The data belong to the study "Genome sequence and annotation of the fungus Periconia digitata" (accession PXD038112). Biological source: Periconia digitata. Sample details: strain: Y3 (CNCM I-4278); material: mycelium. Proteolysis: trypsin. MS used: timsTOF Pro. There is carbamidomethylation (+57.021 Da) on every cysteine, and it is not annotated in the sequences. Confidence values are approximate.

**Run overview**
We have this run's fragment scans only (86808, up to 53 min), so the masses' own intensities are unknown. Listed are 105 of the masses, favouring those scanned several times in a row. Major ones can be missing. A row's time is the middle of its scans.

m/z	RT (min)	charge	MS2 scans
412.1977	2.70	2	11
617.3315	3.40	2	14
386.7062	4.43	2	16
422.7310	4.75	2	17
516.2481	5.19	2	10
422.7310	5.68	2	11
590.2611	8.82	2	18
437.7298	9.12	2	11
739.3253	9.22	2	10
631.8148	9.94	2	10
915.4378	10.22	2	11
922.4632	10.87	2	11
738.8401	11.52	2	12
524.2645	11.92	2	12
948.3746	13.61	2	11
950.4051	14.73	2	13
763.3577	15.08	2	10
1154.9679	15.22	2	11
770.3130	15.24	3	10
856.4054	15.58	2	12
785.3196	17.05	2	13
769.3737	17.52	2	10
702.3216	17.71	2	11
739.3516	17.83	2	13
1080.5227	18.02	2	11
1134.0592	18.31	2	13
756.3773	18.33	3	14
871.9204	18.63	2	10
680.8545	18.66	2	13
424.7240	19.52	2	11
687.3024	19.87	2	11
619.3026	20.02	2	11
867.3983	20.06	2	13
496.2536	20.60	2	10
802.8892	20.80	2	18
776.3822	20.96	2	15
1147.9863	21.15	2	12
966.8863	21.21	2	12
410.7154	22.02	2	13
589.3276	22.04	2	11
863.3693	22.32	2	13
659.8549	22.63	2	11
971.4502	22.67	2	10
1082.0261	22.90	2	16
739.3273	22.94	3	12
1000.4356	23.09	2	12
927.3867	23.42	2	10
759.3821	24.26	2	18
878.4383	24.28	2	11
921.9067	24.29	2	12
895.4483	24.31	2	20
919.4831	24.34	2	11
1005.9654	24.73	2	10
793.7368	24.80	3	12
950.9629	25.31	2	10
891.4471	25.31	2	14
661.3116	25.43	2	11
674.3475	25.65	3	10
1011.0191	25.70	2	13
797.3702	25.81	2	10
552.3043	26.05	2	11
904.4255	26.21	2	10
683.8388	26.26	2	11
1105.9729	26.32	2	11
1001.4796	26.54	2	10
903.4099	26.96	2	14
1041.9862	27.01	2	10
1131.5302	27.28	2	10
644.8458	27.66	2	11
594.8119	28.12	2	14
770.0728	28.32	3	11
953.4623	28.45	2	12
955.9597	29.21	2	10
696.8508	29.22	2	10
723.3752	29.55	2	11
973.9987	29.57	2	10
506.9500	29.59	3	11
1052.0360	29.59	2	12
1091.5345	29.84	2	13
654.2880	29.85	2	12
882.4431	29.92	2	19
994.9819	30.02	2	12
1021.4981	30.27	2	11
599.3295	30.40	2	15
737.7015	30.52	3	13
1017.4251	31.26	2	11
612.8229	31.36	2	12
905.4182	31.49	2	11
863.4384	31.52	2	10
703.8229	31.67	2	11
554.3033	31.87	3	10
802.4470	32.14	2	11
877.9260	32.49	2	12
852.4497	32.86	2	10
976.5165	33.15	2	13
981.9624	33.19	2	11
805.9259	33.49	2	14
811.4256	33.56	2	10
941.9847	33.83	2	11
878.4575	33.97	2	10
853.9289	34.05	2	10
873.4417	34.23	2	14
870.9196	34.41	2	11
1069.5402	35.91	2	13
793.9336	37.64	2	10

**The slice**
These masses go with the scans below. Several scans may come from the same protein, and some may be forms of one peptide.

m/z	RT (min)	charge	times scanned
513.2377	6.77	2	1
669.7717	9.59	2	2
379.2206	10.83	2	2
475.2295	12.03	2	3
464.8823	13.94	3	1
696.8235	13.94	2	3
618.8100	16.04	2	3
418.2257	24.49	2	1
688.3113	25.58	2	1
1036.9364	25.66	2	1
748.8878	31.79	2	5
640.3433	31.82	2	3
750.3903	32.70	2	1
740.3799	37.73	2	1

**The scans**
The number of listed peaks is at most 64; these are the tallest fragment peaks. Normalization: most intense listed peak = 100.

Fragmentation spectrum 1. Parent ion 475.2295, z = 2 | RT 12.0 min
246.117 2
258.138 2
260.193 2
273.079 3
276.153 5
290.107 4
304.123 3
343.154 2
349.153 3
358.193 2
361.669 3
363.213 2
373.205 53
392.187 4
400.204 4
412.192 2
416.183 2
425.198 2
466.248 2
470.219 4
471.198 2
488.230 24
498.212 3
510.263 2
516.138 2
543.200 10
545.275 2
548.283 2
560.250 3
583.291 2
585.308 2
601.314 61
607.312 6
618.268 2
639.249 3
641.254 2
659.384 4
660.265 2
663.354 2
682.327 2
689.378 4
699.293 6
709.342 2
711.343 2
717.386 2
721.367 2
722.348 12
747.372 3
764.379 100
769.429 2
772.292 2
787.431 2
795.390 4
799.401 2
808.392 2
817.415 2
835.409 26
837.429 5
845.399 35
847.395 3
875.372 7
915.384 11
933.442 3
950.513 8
Assigned peaks: 276.153 -> y(2) +EK; 373.205 -> y(3) +P; 488.230 -> y(4) +D; 601.314 -> y(5) +I; 764.379 -> y(6) +Y; 835.409 -> y(7) +A; 349.153 -> b(3) +NAY; 470.219 -> y(4)-H2O; 471.198 -> y(4)-NH3
Matches: {"NAYIDPEK": "99%"}
Source protein: STI1 domain-containing protein (PDIGIT_LOCUS7499, A0A9W4UFL4)

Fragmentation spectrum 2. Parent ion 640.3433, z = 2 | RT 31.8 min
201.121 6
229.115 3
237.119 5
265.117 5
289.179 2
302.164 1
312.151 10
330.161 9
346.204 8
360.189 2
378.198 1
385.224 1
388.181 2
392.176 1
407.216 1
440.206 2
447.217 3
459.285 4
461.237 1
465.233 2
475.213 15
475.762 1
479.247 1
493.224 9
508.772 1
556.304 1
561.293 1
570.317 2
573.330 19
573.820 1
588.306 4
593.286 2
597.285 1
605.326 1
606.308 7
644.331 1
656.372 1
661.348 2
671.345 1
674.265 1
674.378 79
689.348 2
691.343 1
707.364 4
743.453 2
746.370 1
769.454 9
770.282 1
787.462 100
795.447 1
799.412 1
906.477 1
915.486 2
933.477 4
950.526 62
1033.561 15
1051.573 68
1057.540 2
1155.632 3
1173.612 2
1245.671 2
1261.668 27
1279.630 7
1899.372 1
Assigned peaks: 289.179 -> y(3) +AAK; 346.204 -> y(4) +G; 459.285 -> y(5) +L; 573.330 -> y(6) +N; 674.378 -> y(7) +T; 787.462 -> y(8) +L; 950.526 -> y(9) +Y; 475.762 -> y(9)^2; 1051.573 -> y(10) +T; 229.115 -> b(2) +DI; 330.161 -> b(3) +T; 493.224 -> b(4) +Y; 606.308 -> b(5) +L; 707.364 -> b(6) +T; 556.304 -> y(6)-NH3; 656.372 -> y(7)-H2O; 769.454 -> y(8)-H2O; 385.224 -> y(8)-H2O^2; 933.477 -> y(9)-NH3; 1033.561 -> y(10)-H2O; 573.820 -> y(11)-H2O^2; 312.151 -> b(3)-H2O; 475.213 -> b(4)-H2O; 588.306 -> b(5)-H2O; 689.348 -> b(6)-H2O; 201.121 -> a(2); 302.164 -> a(3); 465.233 -> a(4); 237.119 -> int TY-CO; 265.117 -> int TY; 360.189 -> int ITY-H2O; 378.198 -> int ITY; 479.247 -> int TYLT
Matches: {"DITYLTNLGAAK": "99%"}
Source protein: STI1 domain-containing protein (PDIGIT_LOCUS7499, A0A9W4UFL4)

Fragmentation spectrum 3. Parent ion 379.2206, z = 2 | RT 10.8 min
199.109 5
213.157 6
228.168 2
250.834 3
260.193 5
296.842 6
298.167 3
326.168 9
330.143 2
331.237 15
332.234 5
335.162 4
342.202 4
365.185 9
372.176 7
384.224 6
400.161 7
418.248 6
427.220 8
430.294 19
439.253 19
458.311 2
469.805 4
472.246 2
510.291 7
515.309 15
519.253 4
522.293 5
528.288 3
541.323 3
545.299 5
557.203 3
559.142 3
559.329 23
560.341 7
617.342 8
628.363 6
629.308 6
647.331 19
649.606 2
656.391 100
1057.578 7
Assigned peaks: 331.237 -> y(3) +LAK; 430.294 -> y(4) +V; 656.391 -> y(6) +PE; 199.109 -> b(2) +TP; 427.220 -> b(4) +EV; 522.293 -> b(5)-H2O; 342.202 -> int EVL; 439.253 -> int PEVL; 510.291 -> int PEVLA
Matches: {"TPEVLAK": "30%"}
Source protein: STI1 domain-containing protein (PDIGIT_LOCUS7499, A0A9W4UFL4), if the peptide is right

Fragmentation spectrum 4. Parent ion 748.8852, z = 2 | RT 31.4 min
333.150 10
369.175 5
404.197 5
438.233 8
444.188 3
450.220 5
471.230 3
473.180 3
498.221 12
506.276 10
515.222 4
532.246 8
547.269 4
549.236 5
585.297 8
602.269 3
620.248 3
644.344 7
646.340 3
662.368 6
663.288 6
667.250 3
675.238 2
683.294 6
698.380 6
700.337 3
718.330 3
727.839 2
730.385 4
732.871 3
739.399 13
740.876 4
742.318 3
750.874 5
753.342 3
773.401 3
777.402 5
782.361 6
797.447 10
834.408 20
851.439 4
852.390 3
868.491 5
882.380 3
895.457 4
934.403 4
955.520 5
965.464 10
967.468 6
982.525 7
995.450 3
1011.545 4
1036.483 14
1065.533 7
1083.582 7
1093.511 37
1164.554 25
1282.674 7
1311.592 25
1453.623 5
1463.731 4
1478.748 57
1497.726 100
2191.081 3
Assigned peaks: 438.233 -> y(3) +YQK; 585.297 -> y(4) +F; 698.380 -> y(5) +L; 797.447 -> y(6) +V; 868.491 -> y(7) +A; 982.525 -> y(8) +N; 1083.582 -> y(9) +T; 700.337 -> b(7); 498.221 -> b(5)-NH3; 683.294 -> b(7)-NH3; 782.361 -> b(8)-NH3; 895.457 -> b(9)-NH3
Matches: {"QGDLTNAVLFYQK": "90%"}
Source protein: STI1 domain-containing protein (PDIGIT_LOCUS7499, A0A9W4UFL4)

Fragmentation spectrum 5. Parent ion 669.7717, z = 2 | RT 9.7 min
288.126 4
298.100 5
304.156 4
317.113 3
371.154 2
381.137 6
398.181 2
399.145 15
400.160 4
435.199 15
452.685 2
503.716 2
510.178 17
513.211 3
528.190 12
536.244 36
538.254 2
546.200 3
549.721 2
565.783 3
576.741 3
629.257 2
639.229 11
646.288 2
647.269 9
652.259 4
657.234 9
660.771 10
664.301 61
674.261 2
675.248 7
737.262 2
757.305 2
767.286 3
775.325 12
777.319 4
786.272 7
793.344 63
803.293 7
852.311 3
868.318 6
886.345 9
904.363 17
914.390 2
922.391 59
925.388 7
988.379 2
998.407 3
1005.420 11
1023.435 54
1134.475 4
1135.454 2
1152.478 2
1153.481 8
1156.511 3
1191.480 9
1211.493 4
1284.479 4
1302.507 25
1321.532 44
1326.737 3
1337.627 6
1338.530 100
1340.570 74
Assigned peaks: 304.156 -> y(2) +ER; 435.199 -> y(3) +M; 536.244 -> y(4) +T; 664.301 -> y(5) +Q; 793.344 -> y(6) +E; 922.391 -> y(7) +E; 1023.435 -> y(8) +T; 1152.478 -> y(9) +E; 576.741 -> y(9)^2; 546.200 -> b(5); 675.248 -> b(6) +E; 803.293 -> b(7) +Q; 904.363 -> b(8) +T; 646.288 -> y(5)-H2O; 647.269 -> y(5)-NH3; 775.325 -> y(6)-H2O; 452.685 -> y(7)-H2O^2; 1005.420 -> y(8)-H2O; 503.716 -> y(8)-NH3^2; 1134.475 -> y(9)-H2O; 1135.454 -> y(9)-NH3; 1191.480 -> y(10)-H2O; 298.100 -> b(3)-H2O; 399.145 -> b(4)-H2O; 528.190 -> b(5)-H2O; 657.234 -> b(6)-H2O; 786.272 -> b(7)-NH3; 886.345 -> b(8)-H2O; 660.771 -> p-H2O^2; 1338.530 -> p
Matches: {"EGETEEQTMER": "99%"}
Source protein: STI1 domain-containing protein (PDIGIT_LOCUS7499, A0A9W4UFL4)

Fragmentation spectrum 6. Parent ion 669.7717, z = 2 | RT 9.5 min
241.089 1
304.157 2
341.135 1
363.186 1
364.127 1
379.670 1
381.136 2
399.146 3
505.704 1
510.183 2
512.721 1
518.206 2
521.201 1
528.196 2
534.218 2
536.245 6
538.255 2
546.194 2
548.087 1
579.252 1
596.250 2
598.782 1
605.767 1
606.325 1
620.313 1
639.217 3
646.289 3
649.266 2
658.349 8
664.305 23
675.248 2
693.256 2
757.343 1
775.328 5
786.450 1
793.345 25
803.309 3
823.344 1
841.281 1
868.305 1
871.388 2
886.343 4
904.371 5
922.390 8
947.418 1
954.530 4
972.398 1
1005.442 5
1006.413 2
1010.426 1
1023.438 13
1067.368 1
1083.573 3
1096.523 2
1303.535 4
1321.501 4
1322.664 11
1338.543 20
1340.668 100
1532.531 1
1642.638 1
The same precursor as scan 5 and at about the same time. Recurring here: that scan's b(7), b(8), y(2), y(4), y(5), y(6), y(7) and y(8).
Assigned peaks: 304.157 -> y(2) +ER; 536.245 -> y(4) +TM; 664.305 -> y(5) +Q; 793.345 -> y(6) +E; 922.390 -> y(7) +E; 1023.438 -> y(8) +T; 546.194 -> b(5); 675.248 -> b(6) +E; 803.309 -> b(7) +Q; 904.371 -> b(8) +T; 646.289 -> y(5)-H2O; 775.328 -> y(6)-H2O; 1005.442 -> y(8)-H2O; 1006.413 -> y(8)-NH3; 596.250 -> y(10)-H2O^2; 399.146 -> b(4)-H2O; 528.196 -> b(5)-H2O; 886.343 -> b(8)-H2O; 518.206 -> a(5); 1338.543 -> p
Matches: {"EGETEEQTMER": "99%"}
Source protein: STI1 domain-containing protein (PDIGIT_LOCUS7499, A0A9W4UFL4)

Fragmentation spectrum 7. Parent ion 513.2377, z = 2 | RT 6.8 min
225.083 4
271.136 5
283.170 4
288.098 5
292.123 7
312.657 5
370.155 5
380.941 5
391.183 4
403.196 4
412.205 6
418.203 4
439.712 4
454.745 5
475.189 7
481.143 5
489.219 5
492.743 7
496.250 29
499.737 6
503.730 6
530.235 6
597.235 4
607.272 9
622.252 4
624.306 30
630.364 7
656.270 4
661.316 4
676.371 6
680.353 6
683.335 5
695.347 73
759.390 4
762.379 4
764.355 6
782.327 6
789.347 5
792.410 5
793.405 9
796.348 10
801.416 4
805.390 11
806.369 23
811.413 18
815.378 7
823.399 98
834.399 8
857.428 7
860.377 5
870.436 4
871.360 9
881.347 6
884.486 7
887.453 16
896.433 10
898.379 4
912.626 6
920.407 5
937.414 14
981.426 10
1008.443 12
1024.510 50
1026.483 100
Assigned peaks: 496.250 -> y(4); 624.306 -> y(5) +Q; 312.657 -> y(5)^2; 695.347 -> y(6) +A; 823.399 -> y(7) +Q; 412.205 -> y(7)^2; 530.235 -> b(5); 607.272 -> y(5)-NH3; 805.390 -> y(7)-H2O; 806.369 -> y(7)-NH3; 403.196 -> y(7)-H2O^2; 937.414 -> y(8)-NH3
Matches: {"AMQAQYSAR": "75%"}
Source protein: STI1 domain-containing protein (PDIGIT_LOCUS7499, A0A9W4UFL4), if the peptide is right

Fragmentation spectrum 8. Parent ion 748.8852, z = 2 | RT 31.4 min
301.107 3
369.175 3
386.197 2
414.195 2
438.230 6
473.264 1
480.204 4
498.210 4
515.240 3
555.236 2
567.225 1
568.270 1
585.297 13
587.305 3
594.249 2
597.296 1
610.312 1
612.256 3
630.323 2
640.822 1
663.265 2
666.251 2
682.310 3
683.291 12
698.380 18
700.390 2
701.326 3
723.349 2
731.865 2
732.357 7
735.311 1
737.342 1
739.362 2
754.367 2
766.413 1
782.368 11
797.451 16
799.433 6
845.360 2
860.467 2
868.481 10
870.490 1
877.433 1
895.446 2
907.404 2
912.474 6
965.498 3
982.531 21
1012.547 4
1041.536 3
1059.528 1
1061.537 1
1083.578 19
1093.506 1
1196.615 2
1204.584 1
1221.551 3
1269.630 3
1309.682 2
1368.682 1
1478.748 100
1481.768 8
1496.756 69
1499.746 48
Same precursor as scan 4 and at about the same time. Recurring here: that scan's y(3), y(4), y(5), y(6), y(7), y(8) and y(9).
Assigned peaks: 438.230 -> y(3) +YQK; 585.297 -> y(4) +F; 698.380 -> y(5) +L; 797.451 -> y(6) +V; 868.481 -> y(7) +A; 982.531 -> y(8) +N; 1083.578 -> y(9) +T; 1368.682 -> y(12) +GDL; 301.107 -> b(3) +QGD; 414.195 -> b(4) +L; 515.240 -> b(5) +T; 912.474 -> b(9); 1059.528 -> b(10) +F; 568.270 -> y(4)-NH3; 965.498 -> y(8)-NH3; 498.210 -> b(5)-NH3; 612.256 -> b(6)-NH3; 682.310 -> b(7)-H2O; 683.291 -> b(7)-NH3; 782.368 -> b(8)-NH3; 895.446 -> b(9)-NH3; 1041.536 -> b(10)-H2O; 1204.584 -> b(11)-H2O; 386.197 -> a(4); 1496.756 -> p
Matches: {"QGDLTNAVLFYQK": "99%"}
Source protein: STI1 domain-containing protein (PDIGIT_LOCUS7499, A0A9W4UFL4)

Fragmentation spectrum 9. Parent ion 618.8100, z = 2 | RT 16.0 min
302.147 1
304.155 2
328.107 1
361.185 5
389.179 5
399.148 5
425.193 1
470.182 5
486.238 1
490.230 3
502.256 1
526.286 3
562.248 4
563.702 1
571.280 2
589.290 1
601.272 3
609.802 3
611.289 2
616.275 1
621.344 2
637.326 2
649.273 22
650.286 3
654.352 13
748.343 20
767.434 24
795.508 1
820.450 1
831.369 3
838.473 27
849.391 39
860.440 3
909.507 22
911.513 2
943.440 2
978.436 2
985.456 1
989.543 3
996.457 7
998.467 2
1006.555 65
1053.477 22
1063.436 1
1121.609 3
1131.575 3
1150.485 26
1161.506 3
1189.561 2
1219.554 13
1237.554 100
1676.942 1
Assigned peaks: 654.352 -> y(5); 767.434 -> y(6) +L; 838.473 -> y(7) +A; 909.507 -> y(8) +A; 1006.555 -> y(9) +P; 328.107 -> b(3) +DDP; 399.148 -> b(4) +A; 470.182 -> b(5) +A; 637.326 -> y(5)-NH3; 989.543 -> y(9)-NH3; 609.802 -> p-H2O^2
Matches: {"DDPAALQEHLK": "99%"}
Source protein: STI1 domain-containing protein (PDIGIT_LOCUS7499, A0A9W4UFL4)

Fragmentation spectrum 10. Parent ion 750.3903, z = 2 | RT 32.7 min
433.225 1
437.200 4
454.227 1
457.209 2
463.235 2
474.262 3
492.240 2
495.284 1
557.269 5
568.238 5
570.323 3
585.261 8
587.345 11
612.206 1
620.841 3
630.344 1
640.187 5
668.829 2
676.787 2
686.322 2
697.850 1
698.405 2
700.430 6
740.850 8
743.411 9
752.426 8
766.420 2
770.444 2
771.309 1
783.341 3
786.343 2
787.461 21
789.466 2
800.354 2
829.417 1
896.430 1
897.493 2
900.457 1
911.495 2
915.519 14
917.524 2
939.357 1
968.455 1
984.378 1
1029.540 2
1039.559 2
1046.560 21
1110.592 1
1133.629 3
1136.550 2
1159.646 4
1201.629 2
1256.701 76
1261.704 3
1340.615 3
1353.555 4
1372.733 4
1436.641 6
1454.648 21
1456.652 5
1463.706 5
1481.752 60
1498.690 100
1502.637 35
Assigned peaks: 474.262 -> y(4); 587.345 -> y(5) +L; 700.430 -> y(6) +I; 787.461 -> y(7) +S; 915.519 -> y(8) +Q; 1046.560 -> y(9) +M; 1159.646 -> y(10) +I; 1256.701 -> y(11) +P; 454.227 -> b(4); 585.261 -> b(5) +M; 800.354 -> b(7) +QS; 570.323 -> y(5)-NH3; 770.444 -> y(7)-NH3; 1029.540 -> y(9)-NH3; 437.200 -> b(4)-NH3; 568.238 -> b(5)-NH3; 557.269 -> a(5); 457.209 -> int DPIM
Matches: {"QDPIMQSILQQAK": "99%"}
Source protein: STI1 domain-containing protein (PDIGIT_LOCUS7499, A0A9W4UFL4)

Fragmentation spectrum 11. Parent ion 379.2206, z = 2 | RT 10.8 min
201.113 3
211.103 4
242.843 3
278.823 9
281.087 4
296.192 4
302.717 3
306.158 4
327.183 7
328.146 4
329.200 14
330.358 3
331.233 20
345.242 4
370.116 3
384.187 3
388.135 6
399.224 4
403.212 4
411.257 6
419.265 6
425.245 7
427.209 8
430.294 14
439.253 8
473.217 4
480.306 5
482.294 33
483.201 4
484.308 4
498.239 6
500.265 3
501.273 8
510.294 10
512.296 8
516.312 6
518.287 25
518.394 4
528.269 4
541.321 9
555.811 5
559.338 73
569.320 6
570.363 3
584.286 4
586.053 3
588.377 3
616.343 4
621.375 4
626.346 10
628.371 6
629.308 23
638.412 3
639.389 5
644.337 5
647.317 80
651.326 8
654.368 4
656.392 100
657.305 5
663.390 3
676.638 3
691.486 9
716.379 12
Assigned peaks: 331.233 -> y(3) +LAK; 430.294 -> y(4) +V; 559.338 -> y(5) +E; 656.392 -> y(6) +P; 328.146 -> b(3) +TPE; 427.209 -> b(4) +V; 541.321 -> y(5)-H2O; 439.253 -> int PEVL
Matches: {"TPEVLAK": "60%"}
Source protein: STI1 domain-containing protein (PDIGIT_LOCUS7499, A0A9W4UFL4), if the peptide is right

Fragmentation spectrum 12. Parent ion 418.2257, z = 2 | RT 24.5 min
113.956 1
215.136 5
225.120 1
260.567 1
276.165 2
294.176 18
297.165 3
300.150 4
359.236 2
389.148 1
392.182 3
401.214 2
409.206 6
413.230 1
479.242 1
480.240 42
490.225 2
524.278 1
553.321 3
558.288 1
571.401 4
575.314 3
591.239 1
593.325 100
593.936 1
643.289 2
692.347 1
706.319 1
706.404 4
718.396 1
Assigned peaks: 294.176 -> y(2) +FK; 409.206 -> y(3) +D; 480.240 -> y(4) +A; 593.325 -> y(5) +L; 297.165 -> y(5)^2; 706.404 -> y(6) +I; 276.165 -> y(2)-H2O; 392.182 -> y(3)-NH3; 575.314 -> y(5)-H2O; 225.120 -> b(2)-H2O; 215.136 -> a(2); 300.150 -> int LAD
Matches: {"EILADFK": "99%"}
Source protein: STI1 domain-containing protein (PDIGIT_LOCUS7499, A0A9W4UFL4)

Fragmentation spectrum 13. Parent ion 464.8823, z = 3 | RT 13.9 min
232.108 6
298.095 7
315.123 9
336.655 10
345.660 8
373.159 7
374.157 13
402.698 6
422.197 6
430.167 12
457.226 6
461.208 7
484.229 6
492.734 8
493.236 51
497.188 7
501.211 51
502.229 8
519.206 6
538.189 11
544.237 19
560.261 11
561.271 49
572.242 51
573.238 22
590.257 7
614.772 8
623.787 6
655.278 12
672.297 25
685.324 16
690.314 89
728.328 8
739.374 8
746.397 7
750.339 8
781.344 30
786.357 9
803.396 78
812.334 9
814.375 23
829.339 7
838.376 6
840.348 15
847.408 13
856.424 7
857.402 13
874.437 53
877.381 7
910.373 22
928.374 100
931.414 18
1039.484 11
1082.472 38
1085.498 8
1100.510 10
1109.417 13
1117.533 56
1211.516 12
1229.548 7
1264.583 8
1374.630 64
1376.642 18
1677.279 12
Assigned peaks: 561.271 -> y(4); 690.314 -> y(5) +E; 345.660 -> y(5)^2; 803.396 -> y(6) +I; 874.437 -> y(7) +A; 1117.533 -> y(9) +DQ; 1264.583 -> y(10) +F; 422.197 -> y(10)^3; 519.206 -> b(4); 590.257 -> b(5) +A; 544.237 -> y(4)-NH3; 672.297 -> y(5)-H2O; 336.655 -> y(5)-H2O^2; 786.357 -> y(6)-NH3; 856.424 -> y(7)-H2O; 857.402 -> y(7)-NH3; 492.734 -> y(8)-H2O^2; 493.236 -> y(8)-NH3^2; 1100.510 -> y(9)-NH3; 623.787 -> y(10)-H2O^2; 501.211 -> b(4)-H2O; 572.242 -> b(5)-H2O; 685.324 -> b(6)-H2O; 814.375 -> b(7)-H2O; 614.772 -> b(10)-H2O^2; 430.167 -> int EHY
Matches: {"QFDQAIEHYNK": "99%"}
Source protein: STI1 domain-containing protein (PDIGIT_LOCUS7499, A0A9W4UFL4)

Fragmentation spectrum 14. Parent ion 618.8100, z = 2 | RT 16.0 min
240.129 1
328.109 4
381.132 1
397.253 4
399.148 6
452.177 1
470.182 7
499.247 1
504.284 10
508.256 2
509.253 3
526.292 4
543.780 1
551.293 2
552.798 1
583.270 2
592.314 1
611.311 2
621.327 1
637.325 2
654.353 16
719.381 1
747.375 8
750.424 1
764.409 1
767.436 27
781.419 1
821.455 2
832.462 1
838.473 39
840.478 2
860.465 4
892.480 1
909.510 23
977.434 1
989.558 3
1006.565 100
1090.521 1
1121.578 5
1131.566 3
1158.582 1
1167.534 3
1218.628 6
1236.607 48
Same precursor as scan 9 and at about the same time. Recurring here: scan 9's b(3), b(4), b(5), y(5), y(6), y(7), y(8) and y(9).
Assigned peaks: 397.253 -> y(3) +HLK; 526.292 -> y(4) +E; 654.353 -> y(5) +Q; 767.436 -> y(6) +L; 838.473 -> y(7) +A; 909.510 -> y(8) +A; 1006.565 -> y(9) +P; 1121.578 -> y(10) +D; 328.109 -> b(3) +DDP; 399.148 -> b(4) +A; 470.182 -> b(5) +A; 583.270 -> b(6) +L; 977.434 -> b(9) +QEH; 1090.521 -> b(10) +L; 637.325 -> y(5)-NH3; 750.424 -> y(6)-NH3; 821.455 -> y(7)-NH3; 892.480 -> y(8)-NH3; 381.132 -> b(4)-H2O; 452.177 -> b(5)-H2O; 1236.607 -> p
Matches: {"DDPAALQEHLK": "99%"}
Source protein: STI1 domain-containing protein (PDIGIT_LOCUS7499, A0A9W4UFL4)

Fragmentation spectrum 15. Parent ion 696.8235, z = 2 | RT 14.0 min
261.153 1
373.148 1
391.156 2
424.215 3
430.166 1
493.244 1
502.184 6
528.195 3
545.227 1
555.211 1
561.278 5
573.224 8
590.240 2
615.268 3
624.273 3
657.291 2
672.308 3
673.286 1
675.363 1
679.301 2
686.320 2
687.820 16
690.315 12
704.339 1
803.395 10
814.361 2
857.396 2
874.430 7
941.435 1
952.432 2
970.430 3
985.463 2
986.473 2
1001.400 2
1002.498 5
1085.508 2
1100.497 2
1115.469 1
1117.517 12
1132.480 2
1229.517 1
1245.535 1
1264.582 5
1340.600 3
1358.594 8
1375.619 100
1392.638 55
The same neutral mass as scan 13, at another charge and at about the same time. Shared peaks include that scan's y(4), y(5), y(6), y(7), y(9) and y(10).
Assigned peaks: 261.153 -> y(2) +NK; 424.215 -> y(3) +Y; 561.278 -> y(4) +H; 690.315 -> y(5) +E; 803.395 -> y(6) +I; 874.430 -> y(7) +A; 1002.498 -> y(8) +Q; 1117.517 -> y(9) +D; 1264.582 -> y(10) +F; 391.156 -> b(3) +QFD; 1132.480 -> b(9); 672.308 -> y(5)-H2O; 673.286 -> y(5)-NH3; 857.396 -> y(7)-NH3; 985.463 -> y(8)-NH3; 1100.497 -> y(9)-NH3; 373.148 -> b(3)-H2O; 502.184 -> b(4)-NH3; 573.224 -> b(5)-NH3; 814.361 -> b(7)-H2O; 1115.469 -> b(9)-NH3; 1229.517 -> b(10)-NH3; 687.820 -> p-H2O^2; 1392.638 -> p; 430.166 -> int EHY; 986.473 -> y(8)-NH3 iso1
Matches: {"QFDQAIEHYNK": "99%"}
Source protein: STI1 domain-containing protein (PDIGIT_LOCUS7499, A0A9W4UFL4)

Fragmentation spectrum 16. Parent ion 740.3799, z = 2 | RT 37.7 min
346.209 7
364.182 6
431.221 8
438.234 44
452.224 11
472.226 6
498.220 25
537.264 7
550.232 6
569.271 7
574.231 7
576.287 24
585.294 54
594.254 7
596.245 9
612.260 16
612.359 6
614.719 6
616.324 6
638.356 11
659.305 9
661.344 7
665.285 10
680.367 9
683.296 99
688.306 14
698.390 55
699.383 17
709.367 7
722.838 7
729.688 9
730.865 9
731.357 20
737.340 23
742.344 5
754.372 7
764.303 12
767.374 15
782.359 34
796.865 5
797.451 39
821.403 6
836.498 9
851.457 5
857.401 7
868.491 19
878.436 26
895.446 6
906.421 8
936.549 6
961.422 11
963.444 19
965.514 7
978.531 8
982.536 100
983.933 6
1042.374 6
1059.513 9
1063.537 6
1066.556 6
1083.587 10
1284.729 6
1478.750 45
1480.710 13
Against scan 4, the neutral mass is about 17.01 Da lighter. The peaks in common include that scan's y(3), y(4), y(5), y(6), y(7), y(8) and y(9).
Assigned peaks: 438.234 -> y(3) +YQK; 585.294 -> y(4) +F; 698.390 -> y(5) +L; 797.451 -> y(6) +V; 868.491 -> y(7) +A; 982.536 -> y(8) +N; 1083.587 -> y(9) +T; 498.220 -> b(5); 612.260 -> b(6) +N; 683.296 -> b(7) +A; 782.359 -> b(8) +V; 895.446 -> b(9) +L; 851.457 -> y(7)-NH3; 965.514 -> y(8)-NH3; 1066.556 -> y(9)-NH3; 594.254 -> b(6)-H2O; 665.285 -> b(7)-H2O; 878.436 -> b(9)-NH3; 754.372 -> a(8)
Matches: {"(-17.03)-QGDLTNAVLFYQK": "90%"}
Source protein: STI1 domain-containing protein (PDIGIT_LOCUS7499, A0A9W4UFL4)

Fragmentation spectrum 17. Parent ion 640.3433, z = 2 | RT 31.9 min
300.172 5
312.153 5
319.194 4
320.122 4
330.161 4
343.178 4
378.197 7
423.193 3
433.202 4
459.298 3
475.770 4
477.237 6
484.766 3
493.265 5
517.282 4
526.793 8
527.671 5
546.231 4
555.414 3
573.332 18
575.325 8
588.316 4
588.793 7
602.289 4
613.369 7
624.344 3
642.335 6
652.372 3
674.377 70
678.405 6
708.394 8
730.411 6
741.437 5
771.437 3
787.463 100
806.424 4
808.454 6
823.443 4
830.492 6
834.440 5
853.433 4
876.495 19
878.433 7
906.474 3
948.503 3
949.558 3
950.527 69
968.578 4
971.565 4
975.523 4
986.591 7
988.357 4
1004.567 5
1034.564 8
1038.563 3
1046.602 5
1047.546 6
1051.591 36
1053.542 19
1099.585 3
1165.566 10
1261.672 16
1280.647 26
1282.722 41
Same precursor as scan 2 and at about the same time. Shared peaks include scan 2's b(3), y(6), y(7), y(8), y(9), y(9)^2 and y(10).
Assigned peaks: 459.298 -> y(5); 573.332 -> y(6) +N; 674.377 -> y(7) +T; 787.463 -> y(8) +L; 950.527 -> y(9) +Y; 475.770 -> y(9)^2; 1051.591 -> y(10) +T; 330.161 -> b(3) +DIT; 1034.564 -> y(10)-NH3; 517.282 -> y(10)-H2O^2; 312.153 -> b(3)-H2O
Matches: {"DITYLTNLGAAK": "99%"}
Source protein: STI1 domain-containing protein (PDIGIT_LOCUS7499, A0A9W4UFL4)

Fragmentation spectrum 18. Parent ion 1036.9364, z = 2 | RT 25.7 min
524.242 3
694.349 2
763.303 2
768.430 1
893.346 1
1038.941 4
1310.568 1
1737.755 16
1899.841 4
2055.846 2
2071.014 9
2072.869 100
Assigned peaks: 524.242 -> y(4); 694.349 -> y(6) +AV; 1310.568 -> y(11); 1737.755 -> y(15); 763.303 -> b(7); 2072.869 -> p
Matches: {"GDYPGCIEACQQAVEYGR": "60%"}
Source protein: STI1 domain-containing protein (PDIGIT_LOCUS7499, A0A9W4UFL4), if the peptide is right

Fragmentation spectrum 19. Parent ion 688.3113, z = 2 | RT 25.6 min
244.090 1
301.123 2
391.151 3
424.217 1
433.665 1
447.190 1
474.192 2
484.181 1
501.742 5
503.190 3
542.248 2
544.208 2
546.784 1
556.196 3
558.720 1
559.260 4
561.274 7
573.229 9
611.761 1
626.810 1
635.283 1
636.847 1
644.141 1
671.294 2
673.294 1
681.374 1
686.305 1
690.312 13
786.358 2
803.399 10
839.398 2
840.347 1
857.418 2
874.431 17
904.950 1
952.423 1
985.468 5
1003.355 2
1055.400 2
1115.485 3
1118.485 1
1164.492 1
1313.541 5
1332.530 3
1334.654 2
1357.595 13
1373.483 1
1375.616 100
Against scan 13, this peptide measures about 17.02 Da lighter. The peaks in common include scan 13's y(4), y(5), y(6) and y(7). Moved by the same mass: scan 13's b(5) to 573.229.
Assigned peaks: 424.217 -> y(3) +YNK; 561.274 -> y(4) +H; 690.312 -> y(5) +E; 803.399 -> y(6) +I; 874.431 -> y(7) +A; 501.742 -> y(8)^2 +Q; 559.260 -> y(9)^2 +D; 573.229 -> b(5); 686.305 -> b(6) +I; 952.423 -> b(8) +EH; 1115.485 -> b(9) +Y; 673.294 -> y(5)-NH3; 786.358 -> y(6)-NH3; 857.418 -> y(7)-NH3; 985.468 -> y(8)-NH3; 484.181 -> b(4)-H2O; 556.196 -> b(5)-NH3; 1375.616 -> p; 544.208 -> int EHYN
Matches: {"(-17.03)-QFDQAIEHYNK": "99%"}
Source protein: STI1 domain-containing protein (PDIGIT_LOCUS7499, A0A9W4UFL4)

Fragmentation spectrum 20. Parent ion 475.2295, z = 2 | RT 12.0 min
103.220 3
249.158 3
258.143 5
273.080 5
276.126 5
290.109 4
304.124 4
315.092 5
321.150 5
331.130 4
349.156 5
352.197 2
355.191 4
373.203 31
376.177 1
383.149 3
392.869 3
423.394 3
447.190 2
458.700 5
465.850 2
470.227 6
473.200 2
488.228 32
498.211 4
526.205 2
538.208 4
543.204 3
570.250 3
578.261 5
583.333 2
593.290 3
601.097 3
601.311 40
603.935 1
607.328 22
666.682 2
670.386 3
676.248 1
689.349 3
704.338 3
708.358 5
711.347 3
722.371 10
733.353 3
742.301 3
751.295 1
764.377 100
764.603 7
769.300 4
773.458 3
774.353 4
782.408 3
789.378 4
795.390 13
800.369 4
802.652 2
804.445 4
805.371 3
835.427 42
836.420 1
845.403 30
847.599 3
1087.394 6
The same precursor as scan 1 and at about the same time. The peaks in common include that scan's b(3), y(3), y(4), y(5), y(6) and y(7).
Assigned peaks: 373.203 -> y(3) +PEK; 488.228 -> y(4) +D; 601.311 -> y(5) +I; 764.377 -> y(6) +Y; 835.427 -> y(7) +A; 349.156 -> b(3) +NAY; 258.143 -> y(2)-H2O; 355.191 -> y(3)-H2O; 470.227 -> y(4)-H2O; 321.150 -> a(3)
Matches: {"NAYIDPEK": "99%"}
Source protein: STI1 domain-containing protein (PDIGIT_LOCUS7499, A0A9W4UFL4)

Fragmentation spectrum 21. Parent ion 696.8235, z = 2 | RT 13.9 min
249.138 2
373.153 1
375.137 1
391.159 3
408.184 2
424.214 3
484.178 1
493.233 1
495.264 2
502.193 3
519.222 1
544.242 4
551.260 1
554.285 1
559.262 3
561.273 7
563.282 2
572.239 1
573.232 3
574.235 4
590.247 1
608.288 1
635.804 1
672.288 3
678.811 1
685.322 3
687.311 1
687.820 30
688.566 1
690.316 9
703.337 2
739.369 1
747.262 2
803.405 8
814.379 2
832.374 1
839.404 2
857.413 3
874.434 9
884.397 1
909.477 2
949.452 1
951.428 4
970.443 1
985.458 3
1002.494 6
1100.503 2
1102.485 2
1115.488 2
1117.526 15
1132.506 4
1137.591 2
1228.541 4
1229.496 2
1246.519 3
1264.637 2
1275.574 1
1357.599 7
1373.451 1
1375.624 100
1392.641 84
The same precursor as scan 15 and at about the same time. Shared peaks include scan 15's b(3), y(3), y(4), y(5), y(6), y(7), y(8) and y(9).
Assigned peaks: 424.214 -> y(3) +YNK; 561.273 -> y(4) +H; 690.316 -> y(5) +E; 803.405 -> y(6) +I; 874.434 -> y(7) +A; 1002.494 -> y(8) +Q; 1117.526 -> y(9) +D; 559.262 -> y(9)^2; 391.159 -> b(3) +QFD; 519.222 -> b(4) +Q; 590.247 -> b(5) +A; 703.337 -> b(6) +I; 832.374 -> b(7) +E; 1132.506 -> b(9) +HY; 1246.519 -> b(10) +N; 544.242 -> y(4)-NH3; 857.413 -> y(7)-NH3; 985.458 -> y(8)-NH3; 493.233 -> y(8)-NH3^2; 1100.503 -> y(9)-NH3; 373.153 -> b(3)-H2O; 502.193 -> b(4)-NH3; 572.239 -> b(5)-H2O; 573.232 -> b(5)-NH3; 685.322 -> b(6)-H2O; 814.379 -> b(7)-H2O; 951.428 -> b(8)-H2O; 1115.488 -> b(9)-NH3; 1228.541 -> b(10)-H2O; 1229.496 -> b(10)-NH3; 687.820 -> p-H2O^2; 1392.641 -> p
Matches: {"QFDQAIEHYNK": "99%"}
Source protein: STI1 domain-containing protein (PDIGIT_LOCUS7499, A0A9W4UFL4)

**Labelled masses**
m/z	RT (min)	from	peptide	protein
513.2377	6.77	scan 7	AMQAQYSAR (uncertain)	STI1 domain-containing protein (A0A9W4UFL4), if the peptide is right
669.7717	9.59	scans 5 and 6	EGETEEQTMER	STI1 domain-containing protein (A0A9W4UFL4)
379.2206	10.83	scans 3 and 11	TPEVLAK (uncertain)	STI1 domain-containing protein (A0A9W4UFL4), if the peptide is right
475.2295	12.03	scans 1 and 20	NAYIDPEK	STI1 domain-containing protein (A0A9W4UFL4)
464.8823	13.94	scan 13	QFDQAIEHYNK	STI1 domain-containing protein (A0A9W4UFL4)
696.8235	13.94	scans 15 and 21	QFDQAIEHYNK	STI1 domain-containing protein (A0A9W4UFL4)
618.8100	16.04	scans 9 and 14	DDPAALQEHLK	STI1 domain-containing protein (A0A9W4UFL4)
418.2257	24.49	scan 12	EILADFK	STI1 domain-containing protein (A0A9W4UFL4)
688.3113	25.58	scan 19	(-17.03)-QFDQAIEHYNK	STI1 domain-containing protein (A0A9W4UFL4)
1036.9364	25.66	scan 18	GDYPGCIEACQQAVEYGR (uncertain)	STI1 domain-containing protein (A0A9W4UFL4), if the peptide is right
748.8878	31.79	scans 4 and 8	QGDLTNAVLFYQK	STI1 domain-containing protein (A0A9W4UFL4)
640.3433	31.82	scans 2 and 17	DITYLTNLGAAK	STI1 domain-containing protein (A0A9W4UFL4)
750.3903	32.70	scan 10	QDPIMQSILQQAK	STI1 domain-containing protein (A0A9W4UFL4)
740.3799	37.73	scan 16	(-17.03)-QGDLTNAVLFYQK	STI1 domain-containing protein (A0A9W4UFL4)

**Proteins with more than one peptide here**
- Scans 1, 2, 4, 5, 6, 8, 9, 10, 12, 13, 14, 15, 16, 17, 19, 20 and 21: 8 peptides of STI1 domain-containing protein (PDIGIT_LOCUS7499, A0A9W4UFL4). These scans cover residues 272-282, 289-300, 322-328, 344-356, 383-390, 514-524 and 536-559 of its 580 residues. Scans 3, 7, 11 and 18 may belong here too.